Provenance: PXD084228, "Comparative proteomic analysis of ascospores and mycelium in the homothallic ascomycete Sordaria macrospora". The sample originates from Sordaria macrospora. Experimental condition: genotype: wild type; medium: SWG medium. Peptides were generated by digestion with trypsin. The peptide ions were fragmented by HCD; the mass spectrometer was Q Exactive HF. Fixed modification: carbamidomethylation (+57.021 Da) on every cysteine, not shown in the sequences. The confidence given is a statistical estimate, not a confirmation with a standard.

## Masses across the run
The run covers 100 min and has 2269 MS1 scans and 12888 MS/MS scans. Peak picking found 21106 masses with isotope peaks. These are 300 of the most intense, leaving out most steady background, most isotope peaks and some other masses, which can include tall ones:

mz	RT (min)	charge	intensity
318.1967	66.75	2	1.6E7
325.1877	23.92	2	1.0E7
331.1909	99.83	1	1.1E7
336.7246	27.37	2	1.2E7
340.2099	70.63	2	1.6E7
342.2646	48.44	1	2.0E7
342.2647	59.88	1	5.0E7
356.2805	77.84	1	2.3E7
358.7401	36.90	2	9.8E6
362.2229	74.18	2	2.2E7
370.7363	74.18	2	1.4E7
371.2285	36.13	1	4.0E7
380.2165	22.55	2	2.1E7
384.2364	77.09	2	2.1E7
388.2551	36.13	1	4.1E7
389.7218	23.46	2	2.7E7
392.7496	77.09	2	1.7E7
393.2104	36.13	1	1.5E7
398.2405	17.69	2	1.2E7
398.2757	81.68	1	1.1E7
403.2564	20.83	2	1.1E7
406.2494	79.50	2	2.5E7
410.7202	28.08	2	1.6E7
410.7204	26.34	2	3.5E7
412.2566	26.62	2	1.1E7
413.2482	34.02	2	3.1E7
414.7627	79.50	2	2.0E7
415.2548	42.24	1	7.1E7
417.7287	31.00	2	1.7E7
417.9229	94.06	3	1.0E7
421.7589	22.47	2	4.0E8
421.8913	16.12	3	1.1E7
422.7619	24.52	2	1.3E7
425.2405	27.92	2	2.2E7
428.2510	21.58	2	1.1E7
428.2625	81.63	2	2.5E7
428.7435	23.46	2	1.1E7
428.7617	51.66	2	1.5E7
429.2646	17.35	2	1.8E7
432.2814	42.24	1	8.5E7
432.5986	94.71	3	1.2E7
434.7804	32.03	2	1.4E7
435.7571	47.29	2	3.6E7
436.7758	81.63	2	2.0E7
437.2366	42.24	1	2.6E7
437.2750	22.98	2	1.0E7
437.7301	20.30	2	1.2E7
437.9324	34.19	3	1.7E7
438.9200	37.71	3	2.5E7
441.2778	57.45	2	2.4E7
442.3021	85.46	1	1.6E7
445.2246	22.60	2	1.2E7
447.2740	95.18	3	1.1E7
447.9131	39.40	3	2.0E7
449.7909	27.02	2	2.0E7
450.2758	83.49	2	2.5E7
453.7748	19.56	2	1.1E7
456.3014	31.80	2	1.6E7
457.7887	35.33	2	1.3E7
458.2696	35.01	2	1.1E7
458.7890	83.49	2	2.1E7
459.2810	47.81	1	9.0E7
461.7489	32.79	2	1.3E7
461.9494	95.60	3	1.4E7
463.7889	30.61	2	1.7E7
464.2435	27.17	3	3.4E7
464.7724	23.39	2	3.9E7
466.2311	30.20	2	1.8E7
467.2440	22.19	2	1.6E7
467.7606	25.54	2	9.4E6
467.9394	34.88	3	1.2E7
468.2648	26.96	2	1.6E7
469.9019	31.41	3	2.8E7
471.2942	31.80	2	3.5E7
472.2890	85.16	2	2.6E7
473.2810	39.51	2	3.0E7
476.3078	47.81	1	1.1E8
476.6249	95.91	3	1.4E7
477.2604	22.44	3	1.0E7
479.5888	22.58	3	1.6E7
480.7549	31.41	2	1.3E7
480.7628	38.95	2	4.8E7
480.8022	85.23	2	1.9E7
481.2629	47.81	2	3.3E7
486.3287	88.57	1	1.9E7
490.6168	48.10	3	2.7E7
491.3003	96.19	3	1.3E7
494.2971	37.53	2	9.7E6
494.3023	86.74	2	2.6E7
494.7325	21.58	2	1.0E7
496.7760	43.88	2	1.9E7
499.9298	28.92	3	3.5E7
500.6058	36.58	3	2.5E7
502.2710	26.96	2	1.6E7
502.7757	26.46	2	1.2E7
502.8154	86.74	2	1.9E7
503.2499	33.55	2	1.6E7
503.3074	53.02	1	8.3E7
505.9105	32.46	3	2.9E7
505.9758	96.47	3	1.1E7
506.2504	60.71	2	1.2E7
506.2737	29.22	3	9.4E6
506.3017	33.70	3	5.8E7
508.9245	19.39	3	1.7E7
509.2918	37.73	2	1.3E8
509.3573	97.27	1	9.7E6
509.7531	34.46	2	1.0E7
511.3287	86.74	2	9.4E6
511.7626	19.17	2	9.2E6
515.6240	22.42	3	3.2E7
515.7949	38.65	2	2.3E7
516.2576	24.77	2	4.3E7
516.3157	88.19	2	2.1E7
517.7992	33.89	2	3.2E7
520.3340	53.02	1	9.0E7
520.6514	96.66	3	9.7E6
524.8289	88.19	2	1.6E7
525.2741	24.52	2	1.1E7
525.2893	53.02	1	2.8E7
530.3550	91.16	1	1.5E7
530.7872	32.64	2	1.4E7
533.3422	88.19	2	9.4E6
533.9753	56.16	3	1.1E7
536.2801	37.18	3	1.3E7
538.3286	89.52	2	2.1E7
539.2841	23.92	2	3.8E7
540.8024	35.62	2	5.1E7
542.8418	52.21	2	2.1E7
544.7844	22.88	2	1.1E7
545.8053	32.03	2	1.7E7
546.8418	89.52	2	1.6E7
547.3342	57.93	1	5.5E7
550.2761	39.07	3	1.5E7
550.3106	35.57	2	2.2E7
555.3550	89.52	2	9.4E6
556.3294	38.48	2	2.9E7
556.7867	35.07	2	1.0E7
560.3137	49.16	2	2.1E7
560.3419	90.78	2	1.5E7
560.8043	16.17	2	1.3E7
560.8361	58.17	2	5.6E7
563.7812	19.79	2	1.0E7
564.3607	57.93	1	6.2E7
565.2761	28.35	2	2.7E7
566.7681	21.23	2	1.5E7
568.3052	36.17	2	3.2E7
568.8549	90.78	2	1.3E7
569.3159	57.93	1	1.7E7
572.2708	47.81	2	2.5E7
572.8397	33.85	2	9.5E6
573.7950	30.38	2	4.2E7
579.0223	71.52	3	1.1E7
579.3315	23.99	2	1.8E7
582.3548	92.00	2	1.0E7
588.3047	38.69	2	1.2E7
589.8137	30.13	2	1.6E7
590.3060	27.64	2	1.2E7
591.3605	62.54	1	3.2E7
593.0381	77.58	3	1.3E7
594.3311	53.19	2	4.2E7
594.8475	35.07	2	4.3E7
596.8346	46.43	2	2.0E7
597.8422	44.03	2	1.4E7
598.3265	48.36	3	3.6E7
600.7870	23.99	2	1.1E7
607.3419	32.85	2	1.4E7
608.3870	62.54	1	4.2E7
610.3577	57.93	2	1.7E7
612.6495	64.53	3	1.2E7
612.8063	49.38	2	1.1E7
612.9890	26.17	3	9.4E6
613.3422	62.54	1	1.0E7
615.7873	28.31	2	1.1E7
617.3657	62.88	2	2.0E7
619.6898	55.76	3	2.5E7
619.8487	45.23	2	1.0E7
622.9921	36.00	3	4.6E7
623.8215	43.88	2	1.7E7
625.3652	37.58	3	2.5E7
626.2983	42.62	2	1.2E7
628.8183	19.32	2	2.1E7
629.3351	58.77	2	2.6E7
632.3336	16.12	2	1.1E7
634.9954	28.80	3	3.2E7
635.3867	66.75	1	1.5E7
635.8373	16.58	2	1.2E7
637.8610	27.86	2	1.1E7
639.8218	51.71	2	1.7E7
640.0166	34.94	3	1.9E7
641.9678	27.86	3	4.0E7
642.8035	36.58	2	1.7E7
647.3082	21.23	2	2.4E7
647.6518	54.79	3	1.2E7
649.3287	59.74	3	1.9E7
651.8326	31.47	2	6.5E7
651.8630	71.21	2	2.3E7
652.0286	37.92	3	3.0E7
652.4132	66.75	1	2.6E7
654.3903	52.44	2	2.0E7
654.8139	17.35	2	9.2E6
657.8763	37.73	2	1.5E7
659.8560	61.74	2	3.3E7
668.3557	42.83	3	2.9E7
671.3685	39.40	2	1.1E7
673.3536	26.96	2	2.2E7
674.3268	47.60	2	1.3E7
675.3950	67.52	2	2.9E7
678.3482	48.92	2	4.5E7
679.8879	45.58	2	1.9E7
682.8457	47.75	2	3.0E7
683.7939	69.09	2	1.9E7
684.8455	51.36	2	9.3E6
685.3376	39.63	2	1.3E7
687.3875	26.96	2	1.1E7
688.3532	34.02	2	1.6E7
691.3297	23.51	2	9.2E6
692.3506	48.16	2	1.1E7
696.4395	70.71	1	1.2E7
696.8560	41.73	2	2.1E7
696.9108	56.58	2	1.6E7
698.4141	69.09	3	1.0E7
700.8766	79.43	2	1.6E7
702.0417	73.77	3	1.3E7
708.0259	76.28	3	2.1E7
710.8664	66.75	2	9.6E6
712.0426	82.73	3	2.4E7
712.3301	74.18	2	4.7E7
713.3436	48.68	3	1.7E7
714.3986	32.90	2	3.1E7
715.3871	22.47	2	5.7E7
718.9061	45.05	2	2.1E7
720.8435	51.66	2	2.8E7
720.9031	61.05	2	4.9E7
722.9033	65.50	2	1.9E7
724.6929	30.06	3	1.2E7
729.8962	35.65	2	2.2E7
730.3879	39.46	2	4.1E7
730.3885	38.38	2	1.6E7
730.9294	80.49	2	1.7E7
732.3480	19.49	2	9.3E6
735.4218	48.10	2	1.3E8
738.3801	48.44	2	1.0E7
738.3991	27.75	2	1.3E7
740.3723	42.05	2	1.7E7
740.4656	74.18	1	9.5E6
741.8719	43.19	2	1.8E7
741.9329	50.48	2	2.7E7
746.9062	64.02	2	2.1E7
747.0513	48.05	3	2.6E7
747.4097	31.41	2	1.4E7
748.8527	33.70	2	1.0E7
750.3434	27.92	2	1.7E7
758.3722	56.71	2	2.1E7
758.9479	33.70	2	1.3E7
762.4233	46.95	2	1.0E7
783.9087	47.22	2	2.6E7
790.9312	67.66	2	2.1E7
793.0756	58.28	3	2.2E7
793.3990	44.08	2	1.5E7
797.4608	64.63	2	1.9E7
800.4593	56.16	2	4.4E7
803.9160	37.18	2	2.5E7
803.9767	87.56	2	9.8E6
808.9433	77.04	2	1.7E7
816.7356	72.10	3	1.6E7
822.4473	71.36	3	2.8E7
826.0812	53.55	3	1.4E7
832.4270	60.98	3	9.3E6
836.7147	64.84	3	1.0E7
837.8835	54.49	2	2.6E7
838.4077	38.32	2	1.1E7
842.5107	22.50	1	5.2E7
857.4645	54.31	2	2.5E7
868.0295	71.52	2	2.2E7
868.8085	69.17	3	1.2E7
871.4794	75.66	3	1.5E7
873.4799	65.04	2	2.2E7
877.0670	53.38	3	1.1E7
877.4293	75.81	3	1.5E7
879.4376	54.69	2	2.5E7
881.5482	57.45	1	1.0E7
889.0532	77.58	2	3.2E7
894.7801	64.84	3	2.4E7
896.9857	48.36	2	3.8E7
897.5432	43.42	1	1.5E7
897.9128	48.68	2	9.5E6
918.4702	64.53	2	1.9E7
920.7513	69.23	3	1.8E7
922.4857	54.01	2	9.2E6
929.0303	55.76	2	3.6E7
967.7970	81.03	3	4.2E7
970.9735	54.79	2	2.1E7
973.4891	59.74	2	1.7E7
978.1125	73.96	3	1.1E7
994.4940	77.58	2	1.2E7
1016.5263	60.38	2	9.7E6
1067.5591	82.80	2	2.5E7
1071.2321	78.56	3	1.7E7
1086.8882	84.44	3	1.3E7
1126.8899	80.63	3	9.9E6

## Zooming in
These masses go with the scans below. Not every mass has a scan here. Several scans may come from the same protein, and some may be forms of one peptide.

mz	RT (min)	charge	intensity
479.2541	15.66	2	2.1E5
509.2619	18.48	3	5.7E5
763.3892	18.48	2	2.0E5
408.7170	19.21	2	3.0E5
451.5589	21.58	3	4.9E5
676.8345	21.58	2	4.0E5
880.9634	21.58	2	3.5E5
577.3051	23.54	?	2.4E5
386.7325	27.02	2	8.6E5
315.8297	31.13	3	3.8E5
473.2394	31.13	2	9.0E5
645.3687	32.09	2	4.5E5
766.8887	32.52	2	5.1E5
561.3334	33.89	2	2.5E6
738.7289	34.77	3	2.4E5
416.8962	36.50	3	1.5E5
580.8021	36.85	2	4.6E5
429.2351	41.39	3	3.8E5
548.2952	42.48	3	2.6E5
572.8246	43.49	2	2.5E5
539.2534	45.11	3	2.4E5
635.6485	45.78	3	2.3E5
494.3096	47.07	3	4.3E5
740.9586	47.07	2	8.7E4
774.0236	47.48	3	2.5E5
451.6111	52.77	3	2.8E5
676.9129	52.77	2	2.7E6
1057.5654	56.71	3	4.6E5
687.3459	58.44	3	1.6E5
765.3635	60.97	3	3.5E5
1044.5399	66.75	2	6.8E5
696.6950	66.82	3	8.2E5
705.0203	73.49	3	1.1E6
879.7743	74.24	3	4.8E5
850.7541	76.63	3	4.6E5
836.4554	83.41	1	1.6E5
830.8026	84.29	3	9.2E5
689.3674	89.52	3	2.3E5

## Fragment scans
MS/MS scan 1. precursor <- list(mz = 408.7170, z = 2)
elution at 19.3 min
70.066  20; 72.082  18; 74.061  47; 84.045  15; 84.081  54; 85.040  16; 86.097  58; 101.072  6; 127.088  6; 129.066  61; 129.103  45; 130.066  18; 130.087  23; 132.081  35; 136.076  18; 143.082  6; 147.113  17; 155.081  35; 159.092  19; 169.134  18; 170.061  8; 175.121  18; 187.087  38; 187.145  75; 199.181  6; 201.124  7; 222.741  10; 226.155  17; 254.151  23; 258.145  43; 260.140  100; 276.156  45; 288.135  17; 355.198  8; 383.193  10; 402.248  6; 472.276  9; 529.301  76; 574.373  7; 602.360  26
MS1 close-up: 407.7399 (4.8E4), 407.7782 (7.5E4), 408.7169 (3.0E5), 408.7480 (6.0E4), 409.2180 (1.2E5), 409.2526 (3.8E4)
Ion assignments: y1 +K 147.113, y2 +E 276.156, y4 +PV 472.276, y5 +G 529.301, b2 +TW 288.135, y1-H2O 129.103, y1-NH3 130.087, y2-H2O 258.145, a1 74.061, a2 260.140, internal-GP-CO 127.088, internal-GP 155.081, internal-GPV 254.151, internal-GPVE 383.193, imm. P 70.066, imm. V 72.082, imm. E-H2O 84.045, imm. K-NH3 84.081, imm. W 159.092
Likeliest peptide: TWGPVEK
How sure: moderate, 65%
From: Metallo-beta-lactamase domain-containing protein (SMACR_07719, A0A8S8ZB48), if the peptide is right

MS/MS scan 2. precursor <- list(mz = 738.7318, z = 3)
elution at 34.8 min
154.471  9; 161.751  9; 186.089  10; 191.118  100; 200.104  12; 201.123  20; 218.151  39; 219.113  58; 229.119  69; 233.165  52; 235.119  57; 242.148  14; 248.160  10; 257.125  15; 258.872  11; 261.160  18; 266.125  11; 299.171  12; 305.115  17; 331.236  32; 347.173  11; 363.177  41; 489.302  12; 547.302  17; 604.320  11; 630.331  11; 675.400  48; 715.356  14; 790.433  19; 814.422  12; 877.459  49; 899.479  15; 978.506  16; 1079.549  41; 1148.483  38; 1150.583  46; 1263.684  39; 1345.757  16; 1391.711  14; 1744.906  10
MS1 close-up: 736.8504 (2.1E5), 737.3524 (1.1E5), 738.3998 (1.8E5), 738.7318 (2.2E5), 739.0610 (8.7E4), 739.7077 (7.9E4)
Ion assignments: y2 +AK 218.151, y3 +L 331.236, y7 675.400, y8 +D 790.433, y9 +S 877.459, y10 +T 978.506, y11 +T 1079.549, y12 +A 1150.583, y13 +L 1263.684, y14 +Q 1391.711, b2 +FA 219.113, b3 +Q 347.173, y2-NH3 201.123, a2 191.118, internal-QG 186.089, internal-AQ 200.104, internal-PH 235.119, internal-QL 242.148, internal-AQG 257.125, internal-HQ 266.125, internal-QGL 299.171, internal-PHQ 363.177, internal-PHQLA 547.302
Likeliest peptide: FAQGLAPHQLATTSDGSTVLAK selected as M+1
How sure: very strong, 98%
From: COP9 signalosome complex subunit 4 (SMACR_00307, A0A8S9A4J9)

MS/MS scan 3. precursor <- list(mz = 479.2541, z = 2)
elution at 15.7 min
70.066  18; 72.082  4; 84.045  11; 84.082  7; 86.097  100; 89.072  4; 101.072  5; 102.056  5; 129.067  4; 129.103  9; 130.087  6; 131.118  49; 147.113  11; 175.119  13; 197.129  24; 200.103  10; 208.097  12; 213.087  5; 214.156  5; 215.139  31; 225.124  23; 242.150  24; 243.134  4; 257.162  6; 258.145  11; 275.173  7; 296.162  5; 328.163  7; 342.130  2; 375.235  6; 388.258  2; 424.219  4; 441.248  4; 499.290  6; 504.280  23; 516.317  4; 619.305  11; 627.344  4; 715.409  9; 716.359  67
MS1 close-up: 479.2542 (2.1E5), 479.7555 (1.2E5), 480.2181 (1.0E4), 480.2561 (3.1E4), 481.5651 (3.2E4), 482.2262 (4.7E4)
Ion assignments: y1 +R 175.119, y3 +TV 375.235, y4 +E 504.280, y5 +D 619.305, y6 +P 716.359, b2 +LQ 242.150, y2-NH3 257.162, b2-NH3 225.124, a2 214.156, internal-PD 213.087, internal-PDE 342.130, imm. P 70.066, imm. V 72.082, imm. E-H2O 84.045, imm. L/I 86.097, imm. Q 101.072, imm. E 102.056
Likeliest peptide: LQPDETVR
How sure: very strong, 99%
From: Septin-type G domain-containing protein (SMACR_07250, A0A8S8ZL70)

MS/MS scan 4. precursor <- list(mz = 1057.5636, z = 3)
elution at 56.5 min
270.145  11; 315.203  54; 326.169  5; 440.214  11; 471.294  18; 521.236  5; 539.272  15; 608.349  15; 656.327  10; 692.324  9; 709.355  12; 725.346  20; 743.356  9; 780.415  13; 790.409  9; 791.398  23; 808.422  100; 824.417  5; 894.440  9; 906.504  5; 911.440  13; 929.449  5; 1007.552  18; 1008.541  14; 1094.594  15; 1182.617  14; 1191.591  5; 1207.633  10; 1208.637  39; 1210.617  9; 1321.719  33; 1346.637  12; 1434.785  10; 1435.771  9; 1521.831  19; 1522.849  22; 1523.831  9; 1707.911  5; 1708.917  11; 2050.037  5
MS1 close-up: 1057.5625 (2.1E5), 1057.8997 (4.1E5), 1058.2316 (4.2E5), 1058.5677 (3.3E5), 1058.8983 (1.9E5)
Ion assignments: y3 +PAK 315.203, y5 +GV 471.294, y6 +H 608.349, y9 +ANI 906.504, y10 +T 1007.552, y11 +S 1094.594, y12 +N 1208.637, y13 +I 1321.719, y14 +I 1434.785, y15 +S 1521.831, y17 +SV 1707.911, b3 +APT 270.145, b7 709.355, b8 +V 808.422, y12-NH3 1191.591, b7-NH3 692.324, b8-H2O 790.409, b8-NH3 791.398, b14-H2O 1346.637, internal-PDL 326.169, internal-PDLN 440.214
Likeliest peptide: APTPDLNVPPSSSTVSVSIINSTANIHGVPAK
How sure: strong, 90%
From: Metallo-beta-lactamase domain-containing protein (SMACR_07719, A0A8S8ZB48)

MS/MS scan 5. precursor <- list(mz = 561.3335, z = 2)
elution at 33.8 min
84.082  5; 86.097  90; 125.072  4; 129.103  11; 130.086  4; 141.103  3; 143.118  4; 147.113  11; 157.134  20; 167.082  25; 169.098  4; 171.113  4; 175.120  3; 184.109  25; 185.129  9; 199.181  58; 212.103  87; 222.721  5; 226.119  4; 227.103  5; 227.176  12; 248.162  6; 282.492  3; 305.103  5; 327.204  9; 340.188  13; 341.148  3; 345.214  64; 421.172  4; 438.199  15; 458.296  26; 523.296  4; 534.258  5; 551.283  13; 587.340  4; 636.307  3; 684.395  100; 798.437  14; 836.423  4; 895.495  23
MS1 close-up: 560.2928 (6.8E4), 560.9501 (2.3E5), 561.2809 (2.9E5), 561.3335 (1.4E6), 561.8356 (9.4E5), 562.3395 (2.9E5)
Ion assignments: y1 +K 147.113, y2 +T 248.162, y3 +P 345.214, y4 +L 458.296, y5 +E 587.340, y6 +P 684.395, y7 +N 798.437, y8 +P 895.495, b2 +LL 227.176, y1-H2O 129.103, y1-NH3 130.086, y3-H2O 327.204, a2 199.181, internal-PN-CO 184.109, internal-PN 212.103, internal-PE 227.103, internal-PEL 340.188, internal-NPE 341.148, internal-PNPE 438.199, internal-PNPEL 551.283, imm. K-NH3 84.082, imm. L/I 86.097
Likeliest peptide: LLPNPELPTK
How sure: very strong, 99%
From: Metallo-beta-lactamase domain-containing protein (SMACR_07719, A0A8S8ZB48)

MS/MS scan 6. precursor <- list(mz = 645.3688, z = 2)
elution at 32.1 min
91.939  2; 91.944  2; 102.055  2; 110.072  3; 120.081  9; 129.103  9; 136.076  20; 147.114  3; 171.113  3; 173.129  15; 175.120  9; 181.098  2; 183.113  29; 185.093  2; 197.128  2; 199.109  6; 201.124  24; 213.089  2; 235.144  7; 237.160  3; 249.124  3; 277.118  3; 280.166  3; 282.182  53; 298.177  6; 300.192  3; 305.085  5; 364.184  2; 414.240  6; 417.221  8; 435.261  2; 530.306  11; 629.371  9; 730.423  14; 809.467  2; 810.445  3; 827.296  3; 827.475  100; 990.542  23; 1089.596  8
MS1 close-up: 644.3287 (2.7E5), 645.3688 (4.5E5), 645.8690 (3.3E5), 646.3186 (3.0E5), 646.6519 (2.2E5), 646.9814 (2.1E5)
Ion assignments: y1 +R 175.120, y3 +QN 417.221, y4 +I 530.306, y5 +V 629.371, y6 +T 730.423, y7 +P 827.475, y7 2+ 414.240, y8 +Y 990.542, y9 +V 1089.596, b2 +VT 201.124, b3 +V 300.192, y7-H2O 809.467, y7-NH3 810.445, b2-H2O 183.113, b3-H2O 282.182, a2 173.129, internal-PT-CO 171.113, internal-PT-H2O 181.098, internal-PT 199.109, internal-PTV-H2O 280.166, internal-PTV 298.177, imm. Y 136.076
Likeliest peptide: VTVYPTVIQNR
How sure: very strong, 99%
From: NADP-dependent oxidoreductase domain-containing protein (SMACR_02410, A0A8S8ZJG0)

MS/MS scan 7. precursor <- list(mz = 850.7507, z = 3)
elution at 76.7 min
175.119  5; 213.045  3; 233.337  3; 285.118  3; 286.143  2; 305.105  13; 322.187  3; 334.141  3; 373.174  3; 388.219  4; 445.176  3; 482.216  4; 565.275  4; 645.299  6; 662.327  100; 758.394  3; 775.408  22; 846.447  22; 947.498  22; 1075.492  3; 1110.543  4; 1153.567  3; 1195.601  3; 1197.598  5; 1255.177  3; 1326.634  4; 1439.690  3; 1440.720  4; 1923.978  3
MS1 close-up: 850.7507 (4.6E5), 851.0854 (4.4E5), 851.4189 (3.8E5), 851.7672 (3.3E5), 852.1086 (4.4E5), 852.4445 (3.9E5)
Ion assignments: y1 +R 175.119, y4 +FNE 565.275, y5 +P 662.327, y6 +I 775.408, y7 +A 846.447, y8 +T 947.498, y9 +Y 1110.543, y10 +S 1197.598, y11 +E 1326.634, y12 +L 1439.690, y5-NH3 645.299, y6-NH3 758.394, b4-H2O 285.118, internal-HAL 322.187, internal-SGLD 373.174, internal-LCHA 482.216
Likeliest peptide: ASSGLDVLCHALESYTAIPFNER
How sure: strong, 90%
From: hydroxyacid-oxoacid transhydrogenase (SMACR_00662, A0A8S8ZY61)

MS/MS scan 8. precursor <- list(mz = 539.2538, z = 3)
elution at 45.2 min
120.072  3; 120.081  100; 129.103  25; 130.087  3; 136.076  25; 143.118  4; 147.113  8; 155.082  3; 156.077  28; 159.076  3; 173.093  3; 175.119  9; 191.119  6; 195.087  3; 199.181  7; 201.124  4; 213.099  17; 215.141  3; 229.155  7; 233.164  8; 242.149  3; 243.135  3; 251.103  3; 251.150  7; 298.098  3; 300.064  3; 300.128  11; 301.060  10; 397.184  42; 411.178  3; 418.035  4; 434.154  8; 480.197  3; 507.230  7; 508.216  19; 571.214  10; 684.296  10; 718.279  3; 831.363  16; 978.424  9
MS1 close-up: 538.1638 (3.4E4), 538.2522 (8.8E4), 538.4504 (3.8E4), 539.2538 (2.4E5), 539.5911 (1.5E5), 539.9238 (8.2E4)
Ion assignments: y1 +H 156.077, y2 +G 213.099, y3 +S 300.128, y4 +P 397.184, b2 +IH 251.150, b3 +C 411.178, b4 +C 571.214, b5 +L 684.296, b6 +F 831.363, b7 +F 978.424, y2-H2O 195.087, y5-H2O 507.230, y5-NH3 508.216, internal-IQ 242.149, internal-HC 298.098, internal-CCL 434.154, imm. F 120.081
Likeliest peptide: IHCCLFFIQPSGH
How sure: very strong, 99%
From: Septin-type G domain-containing protein (SMACR_07250, A0A8S8ZL70)

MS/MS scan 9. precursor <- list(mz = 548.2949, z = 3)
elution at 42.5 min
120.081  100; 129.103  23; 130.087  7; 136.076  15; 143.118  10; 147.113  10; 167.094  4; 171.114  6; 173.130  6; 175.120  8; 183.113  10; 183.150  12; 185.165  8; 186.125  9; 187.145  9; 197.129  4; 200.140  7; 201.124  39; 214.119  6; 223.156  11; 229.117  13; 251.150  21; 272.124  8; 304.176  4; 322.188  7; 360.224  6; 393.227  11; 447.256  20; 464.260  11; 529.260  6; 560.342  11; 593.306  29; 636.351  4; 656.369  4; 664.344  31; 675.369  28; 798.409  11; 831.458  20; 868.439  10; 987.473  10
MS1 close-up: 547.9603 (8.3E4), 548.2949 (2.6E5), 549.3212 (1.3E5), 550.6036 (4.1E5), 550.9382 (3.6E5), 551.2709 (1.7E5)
Ion assignments: y1 +K 147.113, y3 +NV 360.224, y4 +S 447.256, y5 +I 560.342, y6 +D 675.369, y8 +GV 831.458, b2 +HL 251.150, b3 +A 322.188, b4 +A 393.227, b5 +A 464.260, b6 +E 593.306, b7 +A 664.344, b9 +FG 868.439, y1-H2O 129.103, y1-NH3 130.087, b3-H2O 304.176, a2 223.156, a7 636.351, internal-IS-CO 173.130, internal-IS-H2O 183.113, internal-NV-CO 186.125, internal-IS 201.124, internal-NV 214.119, internal-DI 229.117, internal-AAE 272.124, imm. F 120.081
Likeliest peptide: HLAAAEAFGVDISNVK selected as M+1
How sure: very strong, 99%
From: hydroxyacid-oxoacid transhydrogenase (SMACR_00662, A0A8S8ZY61)

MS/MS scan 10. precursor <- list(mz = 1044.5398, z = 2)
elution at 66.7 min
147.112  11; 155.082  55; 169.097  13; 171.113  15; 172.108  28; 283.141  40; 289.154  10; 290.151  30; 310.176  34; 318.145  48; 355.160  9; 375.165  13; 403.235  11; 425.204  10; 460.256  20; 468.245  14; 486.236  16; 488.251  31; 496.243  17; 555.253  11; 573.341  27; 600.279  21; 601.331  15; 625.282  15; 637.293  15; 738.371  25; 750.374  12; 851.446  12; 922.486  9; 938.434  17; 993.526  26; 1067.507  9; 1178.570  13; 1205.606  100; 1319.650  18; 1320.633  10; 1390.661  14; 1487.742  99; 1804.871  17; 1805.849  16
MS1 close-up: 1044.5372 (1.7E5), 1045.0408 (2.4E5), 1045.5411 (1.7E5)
Ion assignments: y1 +K 147.112, y2 +Y 310.176, y3 +D 425.204, y4 +A 496.243, y5 +E 625.282, y6 +L 738.371, y7 +I 851.446, y8 +A 922.486, y9 +A 993.526, y11 +PD 1205.606, y12 +N 1319.650, y14 +PA 1487.742, y17 +PGY 1804.871, b2 +GL 171.113, b6 601.331, a6 573.341, internal-PG 155.082, internal-PA 169.097, internal-PAN 283.141, internal-PGY 318.145, internal-PDAA 355.160, internal-PDAAI 468.245, internal-PGYPA 486.236, internal-PGYPAN 600.279
Likeliest peptide: GLLPGYPANPDAAILEADYK
How sure: very strong, 99%
From: Metallo-beta-lactamase domain-containing protein (SMACR_07719, A0A8S8ZB48)

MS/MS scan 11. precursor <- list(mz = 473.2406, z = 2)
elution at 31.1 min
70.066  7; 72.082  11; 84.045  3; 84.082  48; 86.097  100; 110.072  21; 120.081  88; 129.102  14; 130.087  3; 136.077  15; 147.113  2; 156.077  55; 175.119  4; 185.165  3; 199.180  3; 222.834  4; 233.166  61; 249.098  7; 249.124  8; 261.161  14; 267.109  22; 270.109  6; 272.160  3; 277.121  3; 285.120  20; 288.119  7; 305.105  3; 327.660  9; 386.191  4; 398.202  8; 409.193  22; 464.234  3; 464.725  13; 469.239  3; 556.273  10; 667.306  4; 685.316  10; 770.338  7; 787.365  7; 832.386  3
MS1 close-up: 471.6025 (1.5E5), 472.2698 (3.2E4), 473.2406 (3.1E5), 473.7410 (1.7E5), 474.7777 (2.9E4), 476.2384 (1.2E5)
Ion assignments: y1 +H 156.077, y2 +E 285.120, y3 +L 398.202, y4 +A 469.239, y5 +S 556.273, y6 +E 685.316, y7 +F 832.386, b2 +LF 261.161, y2-H2O 267.109, y6-H2O 667.306, a2 233.166, p-H2O 2+ 464.234, p-NH3 2+ 464.725, internal-FE-CO 249.124, internal-ESA-H2O 270.109, internal-SAL 272.160, internal-FE 277.121, internal-ESA 288.119, imm. E-H2O 84.045, imm. L/I 86.097, imm. H 110.072, imm. F 120.081
Likeliest peptide: LFESALEH
How sure: very strong, 99%
From: hydroxyacid-oxoacid transhydrogenase (SMACR_00662, A0A8S8ZY61)

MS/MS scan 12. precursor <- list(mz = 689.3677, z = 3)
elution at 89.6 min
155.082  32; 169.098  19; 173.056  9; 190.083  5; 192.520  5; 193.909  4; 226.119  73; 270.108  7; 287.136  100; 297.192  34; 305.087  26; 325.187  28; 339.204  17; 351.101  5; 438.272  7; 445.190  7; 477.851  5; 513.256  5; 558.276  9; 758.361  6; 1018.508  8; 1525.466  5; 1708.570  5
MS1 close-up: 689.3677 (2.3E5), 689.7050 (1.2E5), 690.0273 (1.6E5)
Ion assignments: y2 +GN 190.083, y3 +P 287.136, b4 445.190, b5 +L 558.276, b9 1018.508, y2-NH3 173.056, y3-NH3 270.108, internal-PAG 226.119, internal-VPAG 325.187, internal-PQL 339.204, internal-PQLV 438.272
Likeliest peptide: ITDDLLAEFPQLVPAGVPGN
How sure: strong, 90%
From: COP9 signalosome complex subunit 4 (SMACR_00307, A0A8S9A4J9)

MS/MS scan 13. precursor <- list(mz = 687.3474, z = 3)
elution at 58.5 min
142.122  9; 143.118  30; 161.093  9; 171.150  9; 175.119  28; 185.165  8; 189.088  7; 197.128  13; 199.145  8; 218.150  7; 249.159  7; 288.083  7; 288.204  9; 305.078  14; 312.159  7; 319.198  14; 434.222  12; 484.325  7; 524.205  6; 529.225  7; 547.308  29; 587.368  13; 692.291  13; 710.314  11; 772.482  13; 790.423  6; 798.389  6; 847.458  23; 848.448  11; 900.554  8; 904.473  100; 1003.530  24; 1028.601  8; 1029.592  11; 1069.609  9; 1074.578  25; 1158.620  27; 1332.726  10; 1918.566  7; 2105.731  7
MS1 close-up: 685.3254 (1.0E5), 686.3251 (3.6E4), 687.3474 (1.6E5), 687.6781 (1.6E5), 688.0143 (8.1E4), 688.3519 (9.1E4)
Ion assignments: y2 +AK 218.150, y3 +T 319.198, y4 +D 434.222, y5 +I 547.308, y8 +GSV 790.423, y9 +G 847.458, y10 +G 904.473, y11 +V 1003.530, y12 +A 1074.578, b2 +TS 189.088, b5 +GDY 524.205, y14-H2O 1332.726, b7-H2O 692.291, a2 161.093
Likeliest peptide: TSGDYSVYLAVGGGSVIDTAK
How sure: very strong, 99%
From: hydroxyacid-oxoacid transhydrogenase (SMACR_00662, A0A8S8ZY61)

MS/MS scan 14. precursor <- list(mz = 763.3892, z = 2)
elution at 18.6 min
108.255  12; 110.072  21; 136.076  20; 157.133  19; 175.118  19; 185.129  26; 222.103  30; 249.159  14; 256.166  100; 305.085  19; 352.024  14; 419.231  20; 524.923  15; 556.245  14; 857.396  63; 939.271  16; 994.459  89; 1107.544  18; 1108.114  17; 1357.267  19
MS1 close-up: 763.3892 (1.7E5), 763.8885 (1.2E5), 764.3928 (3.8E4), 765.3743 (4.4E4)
Ion assignments: y1 +R 175.118, y7 857.396, y8 +H 994.459, y9 +I 1107.544, b2 +AL 185.129, b3 +A 256.166, b4 +Y 419.231, a2 157.133, imm. H 110.072, imm. Y 136.076
Likeliest peptide: ALAYIHSQGICHR
How sure: very strong, 99%
From: Protein kinase domain-containing protein (SMACR_04408, A0A8S8ZN98)

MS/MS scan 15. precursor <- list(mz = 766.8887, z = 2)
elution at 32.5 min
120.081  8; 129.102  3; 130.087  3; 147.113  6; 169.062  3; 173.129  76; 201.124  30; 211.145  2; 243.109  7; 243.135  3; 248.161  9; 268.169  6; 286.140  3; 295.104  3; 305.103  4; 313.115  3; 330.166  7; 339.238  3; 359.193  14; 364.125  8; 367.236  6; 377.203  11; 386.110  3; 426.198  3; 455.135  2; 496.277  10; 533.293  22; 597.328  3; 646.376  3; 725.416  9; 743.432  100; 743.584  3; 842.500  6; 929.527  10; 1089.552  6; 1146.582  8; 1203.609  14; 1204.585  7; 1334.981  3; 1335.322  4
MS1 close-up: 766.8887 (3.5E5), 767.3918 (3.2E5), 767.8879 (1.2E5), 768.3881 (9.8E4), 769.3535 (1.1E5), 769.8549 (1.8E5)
Ion assignments: y1 +K 147.113, y2 +T 248.161, y3 +E 377.203, y5 +GV 533.293, y6 +I 646.376, y7 +P 743.432, y8 +V 842.500, y9 +S 929.527, y10 +C 1089.552, y11 +G 1146.582, y12 +G 1203.609, b2 +SL 201.124, b3 +E 330.166, y1-H2O 129.102, y1-NH3 130.087, y3-H2O 359.193, y7-H2O 725.416, b5-H2O 426.198, a2 173.129, internal-PI 211.145, internal-LE 243.135, internal-GVE 286.140, internal-VPIG 367.236, internal-PIGVE 496.277, internal-PIGVET 597.328
Likeliest peptide: SLEGGCSVPIGVETK
How sure: very strong, 99%
From: Porphobilinogen deaminase (SMACR_07975, A0A8S8ZMP3)

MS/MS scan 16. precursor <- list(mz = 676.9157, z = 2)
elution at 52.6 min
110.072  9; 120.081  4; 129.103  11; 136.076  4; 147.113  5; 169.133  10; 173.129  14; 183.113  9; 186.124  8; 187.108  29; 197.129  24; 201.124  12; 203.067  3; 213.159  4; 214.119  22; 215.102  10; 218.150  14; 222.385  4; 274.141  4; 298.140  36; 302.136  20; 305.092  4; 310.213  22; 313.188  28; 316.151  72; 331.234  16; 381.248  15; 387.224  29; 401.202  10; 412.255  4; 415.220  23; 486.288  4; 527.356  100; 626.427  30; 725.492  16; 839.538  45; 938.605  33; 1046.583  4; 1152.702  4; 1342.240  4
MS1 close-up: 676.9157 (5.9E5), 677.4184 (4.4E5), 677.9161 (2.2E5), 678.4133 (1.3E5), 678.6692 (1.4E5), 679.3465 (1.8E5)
Ion assignments: y1 +K 147.113, y2 +A 218.150, y3 +I 331.234, y5 +PV 527.356, y6 +V 626.427, y7 +V 725.492, y8 +N 839.538, y9 +V 938.605, y11 +DV 1152.702, b2 +LS 201.124, b3 +D 316.151, b4 +V 415.220, y1-H2O 129.103, b2-H2O 183.113, b3-H2O 298.140, a2 173.129, a4 387.224, internal-VP-CO 169.133, internal-VN-CO 186.124, internal-DV-CO 187.108, internal-VP 197.129, internal-SD 203.067, internal-VI 213.159, internal-VN 214.119, internal-DV 215.102, internal-SDV 302.136, internal-PVI 310.213, internal-VVN 313.188, internal-PVIA 381.248, internal-SDVV 401.202, internal-VVNV 412.255
Likeliest peptide: LSDVVNVVPVIAK
How sure: very strong, 99%
From: Septin-type G domain-containing protein (SMACR_07250, A0A8S8ZL70)

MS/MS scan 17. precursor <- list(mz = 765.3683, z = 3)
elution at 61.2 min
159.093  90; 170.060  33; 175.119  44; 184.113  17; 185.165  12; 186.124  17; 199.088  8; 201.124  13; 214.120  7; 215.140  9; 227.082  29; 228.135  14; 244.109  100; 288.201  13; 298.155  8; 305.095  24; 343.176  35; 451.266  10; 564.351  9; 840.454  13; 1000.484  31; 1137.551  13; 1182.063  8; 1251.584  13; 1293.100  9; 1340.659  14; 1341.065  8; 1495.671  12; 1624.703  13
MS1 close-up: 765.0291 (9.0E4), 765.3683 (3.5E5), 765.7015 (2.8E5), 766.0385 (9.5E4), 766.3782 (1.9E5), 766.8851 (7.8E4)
Ion assignments: y1 +R 175.119, y2 +L 288.201, y3 +Y 451.266, y4 +I 564.351, y6 +EF 840.454, y7 +C 1000.484, y8 +H 1137.551, y9 +N 1251.584, y11 +DE 1495.671, y12 +E 1624.703, b2 +WG 244.109, b3 +V 343.176, internal-NV-CO 186.124, internal-NV 214.120, internal-IN 228.135, imm. W 159.093
Likeliest peptide: WGVINVEDENHCEFIYLR selected as M+1
How sure: very strong, 98%
From: Septin-type G domain-containing protein (SMACR_07250, A0A8S8ZL70)

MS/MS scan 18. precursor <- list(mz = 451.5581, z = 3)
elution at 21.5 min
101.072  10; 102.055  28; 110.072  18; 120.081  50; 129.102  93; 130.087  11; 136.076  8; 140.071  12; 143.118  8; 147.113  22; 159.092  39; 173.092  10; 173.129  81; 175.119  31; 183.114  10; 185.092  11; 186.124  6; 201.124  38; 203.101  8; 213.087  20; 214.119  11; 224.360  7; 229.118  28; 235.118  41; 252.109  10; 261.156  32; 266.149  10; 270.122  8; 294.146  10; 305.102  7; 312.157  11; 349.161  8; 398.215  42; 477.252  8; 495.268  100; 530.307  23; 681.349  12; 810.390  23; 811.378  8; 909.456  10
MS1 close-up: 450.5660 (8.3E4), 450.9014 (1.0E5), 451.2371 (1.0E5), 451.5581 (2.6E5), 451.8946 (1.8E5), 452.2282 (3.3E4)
Ion assignments: y1 +K 147.113, y2 +N 261.156, y3 +H 398.215, y4 +P 495.268, y5 +W 681.349, y6 +E 810.390, y7 +V 909.456, b3 +GGV 214.119, y1-H2O 129.102, y1-NH3 130.087, a3 186.124, internal-PHN 349.161, imm. E 102.055, imm. H 110.072, imm. W 159.092
Likeliest peptide: GGVETVEWPHNK
How sure: very strong, 99%
From: Metallo-beta-lactamase domain-containing protein (SMACR_07719, A0A8S8ZB48)

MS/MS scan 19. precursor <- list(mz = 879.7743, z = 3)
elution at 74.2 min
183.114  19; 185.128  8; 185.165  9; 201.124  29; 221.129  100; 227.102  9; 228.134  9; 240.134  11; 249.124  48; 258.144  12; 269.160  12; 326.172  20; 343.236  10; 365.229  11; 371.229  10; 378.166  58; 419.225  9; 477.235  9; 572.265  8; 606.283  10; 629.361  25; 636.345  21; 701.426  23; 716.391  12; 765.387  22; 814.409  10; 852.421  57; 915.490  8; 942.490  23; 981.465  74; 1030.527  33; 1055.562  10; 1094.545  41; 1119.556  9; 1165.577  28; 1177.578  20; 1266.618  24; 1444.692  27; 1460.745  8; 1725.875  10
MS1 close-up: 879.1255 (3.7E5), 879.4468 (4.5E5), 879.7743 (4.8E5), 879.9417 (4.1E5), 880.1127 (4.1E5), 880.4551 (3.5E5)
Ion assignments: y4 419.225, y6 +PL 629.361, y7 +S 716.391, y9 +AQ 915.490, y10 +D 1030.527, y11 +F 1177.578, b6 606.283, b14 1460.745, y5-NH3 2+ 258.144
Likeliest peptide: QGGVTYPDLITTDVFDAQSPLNTGK
How sure: strong, 90%

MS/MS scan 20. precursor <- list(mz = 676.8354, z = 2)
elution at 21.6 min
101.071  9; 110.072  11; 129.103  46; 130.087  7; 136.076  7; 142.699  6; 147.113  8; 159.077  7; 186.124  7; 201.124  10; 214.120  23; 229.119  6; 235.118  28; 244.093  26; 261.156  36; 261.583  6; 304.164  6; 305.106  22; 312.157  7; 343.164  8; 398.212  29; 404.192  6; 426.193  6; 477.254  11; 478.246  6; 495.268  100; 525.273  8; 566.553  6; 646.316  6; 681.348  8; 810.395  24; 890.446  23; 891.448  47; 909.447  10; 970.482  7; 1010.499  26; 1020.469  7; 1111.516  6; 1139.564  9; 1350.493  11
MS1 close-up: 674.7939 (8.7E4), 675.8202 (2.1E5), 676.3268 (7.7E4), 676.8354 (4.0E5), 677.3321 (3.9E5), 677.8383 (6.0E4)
Same neutral mass as scan 18, in a different charge state and at about the same time. Shared peaks include that scan's b3, y1, y2, y3, y4, y5, y6 and y7.
Ion assignments: y1 +K 147.113, y2 +N 261.156, y3 +H 398.212, y4 +P 495.268, y5 +W 681.348, y6 +E 810.395, y7 +V 909.447, y8 +T 1010.499, y9 +E 1139.564, b3 +GGV 214.120, b4 +E 343.164, y1-H2O 129.103, y1-NH3 130.087, y4-H2O 477.254, y4-NH3 478.246, y7-H2O 891.448, b5-H2O 426.193, b6-H2O 525.273, a3 186.124, internal-TV 201.124, internal-VE 229.119, internal-PH 235.118, imm. H 110.072
Likeliest peptide: GGVETVEWPHNK
How sure: very strong, 99%
From: Metallo-beta-lactamase domain-containing protein (SMACR_07719, A0A8S8ZB48)

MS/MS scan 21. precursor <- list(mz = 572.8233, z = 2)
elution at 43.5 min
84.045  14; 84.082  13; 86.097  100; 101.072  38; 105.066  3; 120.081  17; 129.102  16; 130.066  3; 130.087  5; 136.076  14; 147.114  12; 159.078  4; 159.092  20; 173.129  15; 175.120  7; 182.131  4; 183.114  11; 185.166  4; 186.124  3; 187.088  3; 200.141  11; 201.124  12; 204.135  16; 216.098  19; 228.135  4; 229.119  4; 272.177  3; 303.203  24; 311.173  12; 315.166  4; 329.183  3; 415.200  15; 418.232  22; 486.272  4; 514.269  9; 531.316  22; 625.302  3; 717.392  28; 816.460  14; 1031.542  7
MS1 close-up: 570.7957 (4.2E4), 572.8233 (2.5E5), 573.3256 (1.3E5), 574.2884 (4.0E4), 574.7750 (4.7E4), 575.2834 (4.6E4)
Ion assignments: y1 +K 147.114, y2 +G 204.135, y3 +V 303.203, y4 +D 418.232, y5 +L 531.316, y6 +W 717.392, y7 +V 816.460, y9 +SQ 1031.542, b2 +IS 201.124, b3 +Q 329.183, y1-H2O 129.102, y1-NH3 130.087, y2-H2O 186.124, b2-H2O 183.114, b3-H2O 311.173, a2 173.129, internal-QV-CO 200.141, internal-SQ 216.098, internal-QV 228.135, internal-LD 229.119, internal-SQV 315.166, internal-WLD 415.200, internal-VWLD 514.269, imm. Q-NH3 84.045, imm. K-NH3 84.082, imm. L/I 86.097, imm. Q 101.072, imm. W 159.092
Likeliest peptide: ISQVWLDVGK
How sure: very strong, 99%
From: COP9 signalosome complex subunit 4 (SMACR_00307, A0A8S9A4J9)

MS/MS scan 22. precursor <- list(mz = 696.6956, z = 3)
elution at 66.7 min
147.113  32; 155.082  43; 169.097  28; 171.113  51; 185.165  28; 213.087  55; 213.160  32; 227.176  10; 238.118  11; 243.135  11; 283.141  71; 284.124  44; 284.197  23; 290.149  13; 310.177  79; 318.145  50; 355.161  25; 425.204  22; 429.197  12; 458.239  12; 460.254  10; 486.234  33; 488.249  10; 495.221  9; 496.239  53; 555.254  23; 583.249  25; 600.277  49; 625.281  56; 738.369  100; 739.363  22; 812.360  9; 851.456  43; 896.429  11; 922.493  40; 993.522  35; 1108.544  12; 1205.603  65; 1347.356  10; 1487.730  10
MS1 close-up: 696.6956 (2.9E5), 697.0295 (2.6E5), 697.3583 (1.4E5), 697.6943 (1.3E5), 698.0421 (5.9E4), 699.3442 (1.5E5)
The same neutral mass as scan 10, in a different charge state and at about the same time. The peaks in common include that scan's y4, y5, y6, y7, y8, y9, y11 and y14.
Ion assignments: y1 +K 147.113, y2 +Y 310.177, y3 +D 425.204, y4 +A 496.239, y5 +E 625.281, y6 +L 738.369, y7 +I 851.456, y8 +A 922.493, y9 +A 993.522, y10 +D 1108.544, y11 +P 1205.603, y14 +PAN 1487.730, b2 +GL 171.113, b3 +L 284.197, internal-PG 155.082, internal-PA 169.097, internal-PD 213.087, internal-LL 227.176, internal-LE 243.135, internal-PAN 283.141, internal-PDA 284.124, internal-PGY 318.145, internal-PDAA 355.161, internal-LEAD 429.197, internal-PGYPA 486.234, internal-PANPD 495.221, internal-PGYPAN 600.277
Likeliest peptide: GLLPGYPANPDAAILEADYK
How sure: very strong, 99%
From: Metallo-beta-lactamase domain-containing protein (SMACR_07719, A0A8S8ZB48)

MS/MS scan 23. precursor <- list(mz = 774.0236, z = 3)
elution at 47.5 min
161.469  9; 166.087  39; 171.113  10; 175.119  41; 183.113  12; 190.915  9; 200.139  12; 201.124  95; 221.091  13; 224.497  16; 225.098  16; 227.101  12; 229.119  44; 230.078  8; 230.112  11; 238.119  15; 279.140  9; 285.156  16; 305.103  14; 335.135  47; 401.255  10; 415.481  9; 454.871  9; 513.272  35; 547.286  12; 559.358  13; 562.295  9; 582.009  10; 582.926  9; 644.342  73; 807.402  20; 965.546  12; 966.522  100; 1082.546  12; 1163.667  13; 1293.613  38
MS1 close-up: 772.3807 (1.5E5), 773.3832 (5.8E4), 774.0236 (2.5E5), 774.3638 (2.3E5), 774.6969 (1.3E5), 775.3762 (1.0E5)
Ion assignments: no assignments
Likeliest peptide: none found

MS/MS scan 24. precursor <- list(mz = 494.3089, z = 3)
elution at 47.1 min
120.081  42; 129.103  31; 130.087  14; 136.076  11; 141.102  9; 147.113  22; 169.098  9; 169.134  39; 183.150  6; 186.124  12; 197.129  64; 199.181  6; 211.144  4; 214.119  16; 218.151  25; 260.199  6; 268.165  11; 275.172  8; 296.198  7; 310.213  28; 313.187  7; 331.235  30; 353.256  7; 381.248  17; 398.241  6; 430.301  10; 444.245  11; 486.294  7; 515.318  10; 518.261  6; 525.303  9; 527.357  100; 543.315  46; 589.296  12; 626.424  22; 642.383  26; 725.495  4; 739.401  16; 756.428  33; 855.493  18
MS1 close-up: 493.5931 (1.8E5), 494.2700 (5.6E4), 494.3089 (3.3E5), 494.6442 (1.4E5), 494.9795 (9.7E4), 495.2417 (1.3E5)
Relative to scan 16, the neutral mass is about 128.09 Da heavier. Recurring here: scan 16's y1, y2, y3, y5, y6 and y7. Shifted by that mass: that scan's b3 to 444.245 (b4 here), b4 to 543.315 (b5 here).
Ion assignments: y1 +K 147.113, y2 +A 218.151, y3 +I 331.235, y4 +V 430.301, y5 +P 527.357, y6 +V 626.424, y7 +V 725.495, b4 444.245, b5 +V 543.315, b6 +V 642.383, b7 +N 756.428, b8 +V 855.493, y1-H2O 129.103, y1-NH3 130.087, b5-H2O 525.303, b7-NH3 739.401, a5 515.318, internal-VP-CO 169.134, internal-VN-CO 186.124, internal-VP 197.129, internal-VN 214.119, internal-VVP 296.198, internal-PVI 310.213, internal-VVN 313.187, internal-PVIA 381.248
Likeliest peptide: KLSDVVNVVPVIAK
How sure: very strong, 99%
From: Septin-type G domain-containing protein (SMACR_07250, A0A8S8ZL70)

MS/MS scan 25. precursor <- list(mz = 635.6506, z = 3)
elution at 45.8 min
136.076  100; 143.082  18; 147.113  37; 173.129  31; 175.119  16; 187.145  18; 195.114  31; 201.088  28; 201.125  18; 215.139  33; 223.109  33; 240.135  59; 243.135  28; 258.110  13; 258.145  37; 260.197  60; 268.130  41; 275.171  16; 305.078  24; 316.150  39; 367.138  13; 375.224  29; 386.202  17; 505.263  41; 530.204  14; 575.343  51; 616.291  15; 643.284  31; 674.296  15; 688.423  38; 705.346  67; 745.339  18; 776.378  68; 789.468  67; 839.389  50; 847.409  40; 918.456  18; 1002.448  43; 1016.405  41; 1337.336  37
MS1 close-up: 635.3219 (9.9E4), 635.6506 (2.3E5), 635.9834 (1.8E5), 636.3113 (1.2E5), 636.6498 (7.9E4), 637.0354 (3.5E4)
Ion assignments: y1 +K 147.113, y2 +Q 275.171, y4 +TE 505.263, y6 +AE 705.346, y7 +A 776.378, y8 +A 847.409, y9 +A 918.456, b6 674.296, b7 +A 745.339, y2-NH3 258.145, y3-H2O 386.202, y5-H2O 616.291
Likeliest peptide: STQEVEALEAAAAETEQK
How sure: strong, 90%
From: NADP-dependent oxidoreductase domain-containing protein (SMACR_02410, A0A8S8ZJG0)

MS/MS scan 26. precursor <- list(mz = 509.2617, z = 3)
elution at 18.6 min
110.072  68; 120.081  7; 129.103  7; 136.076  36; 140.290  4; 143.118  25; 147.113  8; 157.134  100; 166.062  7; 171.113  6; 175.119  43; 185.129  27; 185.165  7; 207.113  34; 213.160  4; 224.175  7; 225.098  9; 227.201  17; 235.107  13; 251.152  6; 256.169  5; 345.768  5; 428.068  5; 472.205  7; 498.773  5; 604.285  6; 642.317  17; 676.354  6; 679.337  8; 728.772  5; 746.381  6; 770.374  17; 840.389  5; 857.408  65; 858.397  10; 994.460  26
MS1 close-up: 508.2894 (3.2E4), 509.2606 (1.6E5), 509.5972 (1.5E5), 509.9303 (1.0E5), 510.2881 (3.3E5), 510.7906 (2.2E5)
The same neutral mass as scan 14, in a different charge state and at about the same time. The peaks in common include scan 14's b2, b3, y1, y7 and y8.
Ion assignments: y1 +R 175.119, y3 +CH 472.205, y5 +GI 642.317, y6 +Q 770.374, y7 +S 857.408, y8 +H 994.460, b2 +AL 185.129, b3 +A 256.169, y7-NH3 840.389, a2 157.134, internal-GI-CO 143.118, internal-GI 171.113, internal-AY-CO 207.113, internal-HS 225.098, internal-AY 235.107, internal-IH 251.152, imm. H 110.072, imm. Y 136.076
Likeliest peptide: ALAYIHSQGICHR
How sure: very strong, 99%
From: Protein kinase domain-containing protein (SMACR_04408, A0A8S8ZN98)

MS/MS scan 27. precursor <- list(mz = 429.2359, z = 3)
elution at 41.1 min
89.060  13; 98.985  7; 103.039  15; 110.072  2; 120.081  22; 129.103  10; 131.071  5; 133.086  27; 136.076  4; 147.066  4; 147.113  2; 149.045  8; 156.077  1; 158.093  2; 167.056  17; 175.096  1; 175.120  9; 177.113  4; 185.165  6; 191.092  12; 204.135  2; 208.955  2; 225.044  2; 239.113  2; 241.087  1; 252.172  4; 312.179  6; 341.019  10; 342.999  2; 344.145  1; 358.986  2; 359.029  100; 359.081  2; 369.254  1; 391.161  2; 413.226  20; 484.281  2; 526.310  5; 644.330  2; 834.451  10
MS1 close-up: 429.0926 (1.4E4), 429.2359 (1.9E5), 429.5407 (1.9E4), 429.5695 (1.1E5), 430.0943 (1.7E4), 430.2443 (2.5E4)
Ion assignments: no assignments
Likeliest peptide: not identified

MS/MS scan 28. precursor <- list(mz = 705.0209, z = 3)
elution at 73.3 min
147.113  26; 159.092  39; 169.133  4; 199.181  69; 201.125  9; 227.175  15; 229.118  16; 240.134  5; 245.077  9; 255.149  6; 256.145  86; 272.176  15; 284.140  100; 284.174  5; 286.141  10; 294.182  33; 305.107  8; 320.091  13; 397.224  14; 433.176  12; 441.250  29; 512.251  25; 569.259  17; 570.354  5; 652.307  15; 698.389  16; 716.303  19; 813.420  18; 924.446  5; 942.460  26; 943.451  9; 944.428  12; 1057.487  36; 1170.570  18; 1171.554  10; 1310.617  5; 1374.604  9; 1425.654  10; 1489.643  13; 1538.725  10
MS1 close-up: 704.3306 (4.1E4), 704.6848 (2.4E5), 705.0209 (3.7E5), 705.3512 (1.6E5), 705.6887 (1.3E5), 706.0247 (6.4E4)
Ion assignments: no assignments
Likeliest peptide: unknown

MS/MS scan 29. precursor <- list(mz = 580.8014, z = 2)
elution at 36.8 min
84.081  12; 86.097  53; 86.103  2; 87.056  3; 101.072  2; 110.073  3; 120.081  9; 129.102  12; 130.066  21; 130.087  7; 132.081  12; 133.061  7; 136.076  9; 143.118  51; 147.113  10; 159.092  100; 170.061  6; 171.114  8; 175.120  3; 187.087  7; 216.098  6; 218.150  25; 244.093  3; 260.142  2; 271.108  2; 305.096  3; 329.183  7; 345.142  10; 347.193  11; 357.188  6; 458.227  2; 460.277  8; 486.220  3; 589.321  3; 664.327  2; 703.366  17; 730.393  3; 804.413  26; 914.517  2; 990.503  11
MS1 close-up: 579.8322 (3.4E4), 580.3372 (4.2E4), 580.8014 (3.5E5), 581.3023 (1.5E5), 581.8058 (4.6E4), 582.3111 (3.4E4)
Ion assignments: y1 +K 147.113, y2 +A 218.150, y3 +E 347.193, y4 +L 460.277, y5 +E 589.321, y6 +N 703.366, y7 +T 804.413, y8 +W 990.503, b2 +GL 171.114, b3 +W 357.188, y1-H2O 129.102, y1-NH3 130.087, y3-H2O 329.183, a2 143.118, internal-TN 216.098, internal-NE 244.093, internal-TNE 345.142, internal-TNEL 458.227, internal-NELE 486.220, imm. K-NH3 84.081, imm. L/I 86.097, imm. N 87.056, imm. W 159.092
Likeliest peptide: GLWTNELEAK
How sure: very strong, 99%
From: Porphobilinogen deaminase (SMACR_07975, A0A8S8ZMP3)

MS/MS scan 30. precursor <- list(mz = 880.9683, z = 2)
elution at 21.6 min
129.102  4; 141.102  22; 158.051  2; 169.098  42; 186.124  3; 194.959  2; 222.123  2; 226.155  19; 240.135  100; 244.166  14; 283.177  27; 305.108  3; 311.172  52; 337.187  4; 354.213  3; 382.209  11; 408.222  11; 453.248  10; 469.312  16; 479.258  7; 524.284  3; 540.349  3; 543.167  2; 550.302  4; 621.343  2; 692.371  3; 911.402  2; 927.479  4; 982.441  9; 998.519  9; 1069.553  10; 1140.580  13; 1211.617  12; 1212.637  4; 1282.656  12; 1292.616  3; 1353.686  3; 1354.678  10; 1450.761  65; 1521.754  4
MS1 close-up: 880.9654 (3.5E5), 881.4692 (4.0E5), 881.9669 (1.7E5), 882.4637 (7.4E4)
Ion assignments: no assignments
Likeliest peptide: unassigned

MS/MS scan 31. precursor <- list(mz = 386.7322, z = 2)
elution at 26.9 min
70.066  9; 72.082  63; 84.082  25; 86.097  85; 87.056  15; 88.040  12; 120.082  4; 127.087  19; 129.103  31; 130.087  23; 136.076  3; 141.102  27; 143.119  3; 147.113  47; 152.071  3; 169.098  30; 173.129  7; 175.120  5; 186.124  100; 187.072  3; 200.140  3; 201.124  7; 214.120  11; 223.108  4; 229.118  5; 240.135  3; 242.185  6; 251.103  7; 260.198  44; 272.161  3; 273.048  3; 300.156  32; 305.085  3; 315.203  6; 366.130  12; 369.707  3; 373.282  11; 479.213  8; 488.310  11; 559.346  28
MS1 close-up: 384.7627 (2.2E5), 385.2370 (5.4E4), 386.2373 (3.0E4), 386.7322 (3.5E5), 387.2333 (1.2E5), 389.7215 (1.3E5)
Ion assignments: y1 +K 147.113, y2 +L 260.198, y3 +I 373.282, y4 +D 488.310, y5 +A 559.346, b2 +NV 214.120, y1-H2O 129.103, y1-NH3 130.087, y2-H2O 242.185, a1 87.056, a2 186.124, internal-AD 187.072, internal-DI-CO 201.124, internal-DI 229.118, internal-ADI 300.156, imm. V 72.082, imm. K-NH3 84.082, imm. L/I 86.097, imm. D 88.040
Likeliest peptide: NVADILK
How sure: very strong, 99%
From: Metallo-beta-lactamase domain-containing protein (SMACR_07719, A0A8S8ZB48)

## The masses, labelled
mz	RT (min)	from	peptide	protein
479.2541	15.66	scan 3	LQPDETVR	Septin-type G domain-containing protein (A0A8S8ZL70)
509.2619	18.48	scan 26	ALAYIHSQGICHR	Protein kinase domain-containing protein (A0A8S8ZN98)
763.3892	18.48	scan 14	ALAYIHSQGICHR	Protein kinase domain-containing protein (A0A8S8ZN98)
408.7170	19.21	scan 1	TWGPVEK (uncertain)	Metallo-beta-lactamase domain-containing protein (A0A8S8ZB48), if the peptide is right
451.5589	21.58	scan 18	GGVETVEWPHNK	Metallo-beta-lactamase domain-containing protein (A0A8S8ZB48)
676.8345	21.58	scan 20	GGVETVEWPHNK	Metallo-beta-lactamase domain-containing protein (A0A8S8ZB48)
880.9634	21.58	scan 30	unassigned	-
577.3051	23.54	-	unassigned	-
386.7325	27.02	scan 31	NVADILK	Metallo-beta-lactamase domain-containing protein (A0A8S8ZB48)
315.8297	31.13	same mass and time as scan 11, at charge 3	LFESALEH	hydroxyacid-oxoacid transhydrogenase (A0A8S8ZY61)
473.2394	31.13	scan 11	LFESALEH	hydroxyacid-oxoacid transhydrogenase (A0A8S8ZY61)
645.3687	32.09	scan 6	VTVYPTVIQNR	NADP-dependent oxidoreductase domain-containing protein (A0A8S8ZJG0)
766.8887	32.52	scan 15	SLEGGCSVPIGVETK	Porphobilinogen deaminase (A0A8S8ZMP3)
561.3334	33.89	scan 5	LLPNPELPTK	Metallo-beta-lactamase domain-containing protein (A0A8S8ZB48)
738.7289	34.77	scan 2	FAQGLAPHQLATTSDGSTVLAK selected as M+1	COP9 signalosome complex subunit 4 (A0A8S9A4J9)
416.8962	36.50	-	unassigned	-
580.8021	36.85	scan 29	GLWTNELEAK	Porphobilinogen deaminase (A0A8S8ZMP3)
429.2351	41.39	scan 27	unassigned	-
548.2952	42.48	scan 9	HLAAAEAFGVDISNVK selected as M+1	hydroxyacid-oxoacid transhydrogenase (A0A8S8ZY61)
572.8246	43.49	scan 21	ISQVWLDVGK	COP9 signalosome complex subunit 4 (A0A8S9A4J9)
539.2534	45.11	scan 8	IHCCLFFIQPSGH	Septin-type G domain-containing protein (A0A8S8ZL70)
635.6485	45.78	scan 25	STQEVEALEAAAAETEQK	NADP-dependent oxidoreductase domain-containing protein (A0A8S8ZJG0)
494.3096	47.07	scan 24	KLSDVVNVVPVIAK	Septin-type G domain-containing protein (A0A8S8ZL70)
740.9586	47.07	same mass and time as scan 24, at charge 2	KLSDVVNVVPVIAK	Septin-type G domain-containing protein (A0A8S8ZL70)
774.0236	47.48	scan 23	unassigned	-
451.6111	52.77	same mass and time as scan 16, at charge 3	LSDVVNVVPVIAK	Septin-type G domain-containing protein (A0A8S8ZL70)
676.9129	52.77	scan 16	LSDVVNVVPVIAK	Septin-type G domain-containing protein (A0A8S8ZL70)
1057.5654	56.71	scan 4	APTPDLNVPPSSSTVSVSIINSTANIHGVPAK	Metallo-beta-lactamase domain-containing protein (A0A8S8ZB48)
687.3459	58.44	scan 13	TSGDYSVYLAVGGGSVIDTAK	hydroxyacid-oxoacid transhydrogenase (A0A8S8ZY61)
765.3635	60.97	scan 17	WGVINVEDENHCEFIYLR selected as M+1	Septin-type G domain-containing protein (A0A8S8ZL70)
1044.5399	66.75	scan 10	GLLPGYPANPDAAILEADYK	Metallo-beta-lactamase domain-containing protein (A0A8S8ZB48)
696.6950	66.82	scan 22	GLLPGYPANPDAAILEADYK	Metallo-beta-lactamase domain-containing protein (A0A8S8ZB48)
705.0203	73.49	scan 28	unassigned	-
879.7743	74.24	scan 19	QGGVTYPDLITTDVFDAQSPLNTGK	-
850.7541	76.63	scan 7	ASSGLDVLCHALESYTAIPFNER	hydroxyacid-oxoacid transhydrogenase (A0A8S8ZY61)
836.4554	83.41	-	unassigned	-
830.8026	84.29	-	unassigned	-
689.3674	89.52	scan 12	ITDDLLAEFPQLVPAGVPGN	COP9 signalosome complex subunit 4 (A0A8S9A4J9)

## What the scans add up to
- Scans 2, 12 and 21: 3 peptides of COP9 signalosome complex subunit 4 (SMACR_00307, A0A8S9A4J9). These scans cover residues 86-95, 296-317 and 417-436 of its 436 residues.
- Scans 3, 8, 16, 17 and 24: 5 peptides of Septin-type G domain-containing protein (SMACR_07250, A0A8S8ZL70). These scans cover residues 66-73, 144-156, 168-181 and 256-273 of its 337 residues.
- Scans 4, 5, 10, 18, 20, 22 and 31: 5 peptides of Metallo-beta-lactamase domain-containing protein (SMACR_07719, A0A8S8ZB48). These scans cover residues 2-33, 97-103, 146-165, 283-292 and 378-389 of its 399 residues. Scan 1 may belong here too.
- Scans 6 and 25: 2 peptides of NADP-dependent oxidoreductase domain-containing protein (SMACR_02410, A0A8S8ZJG0). These scans cover residues 451-461 and 522-539 of its 634 residues.
- Scans 7, 9, 11 and 13: 4 peptides of hydroxyacid-oxoacid transhydrogenase (SMACR_00662, A0A8S8ZY61). These scans cover residues 213-233, 323-345, 467-482 and 552-559 of its 559 residues.
- Scans 15 and 29: 2 peptides of Porphobilinogen deaminase (SMACR_07975, A0A8S8ZMP3). These scans cover residues 62-71 and 250-264 of its 338 residues.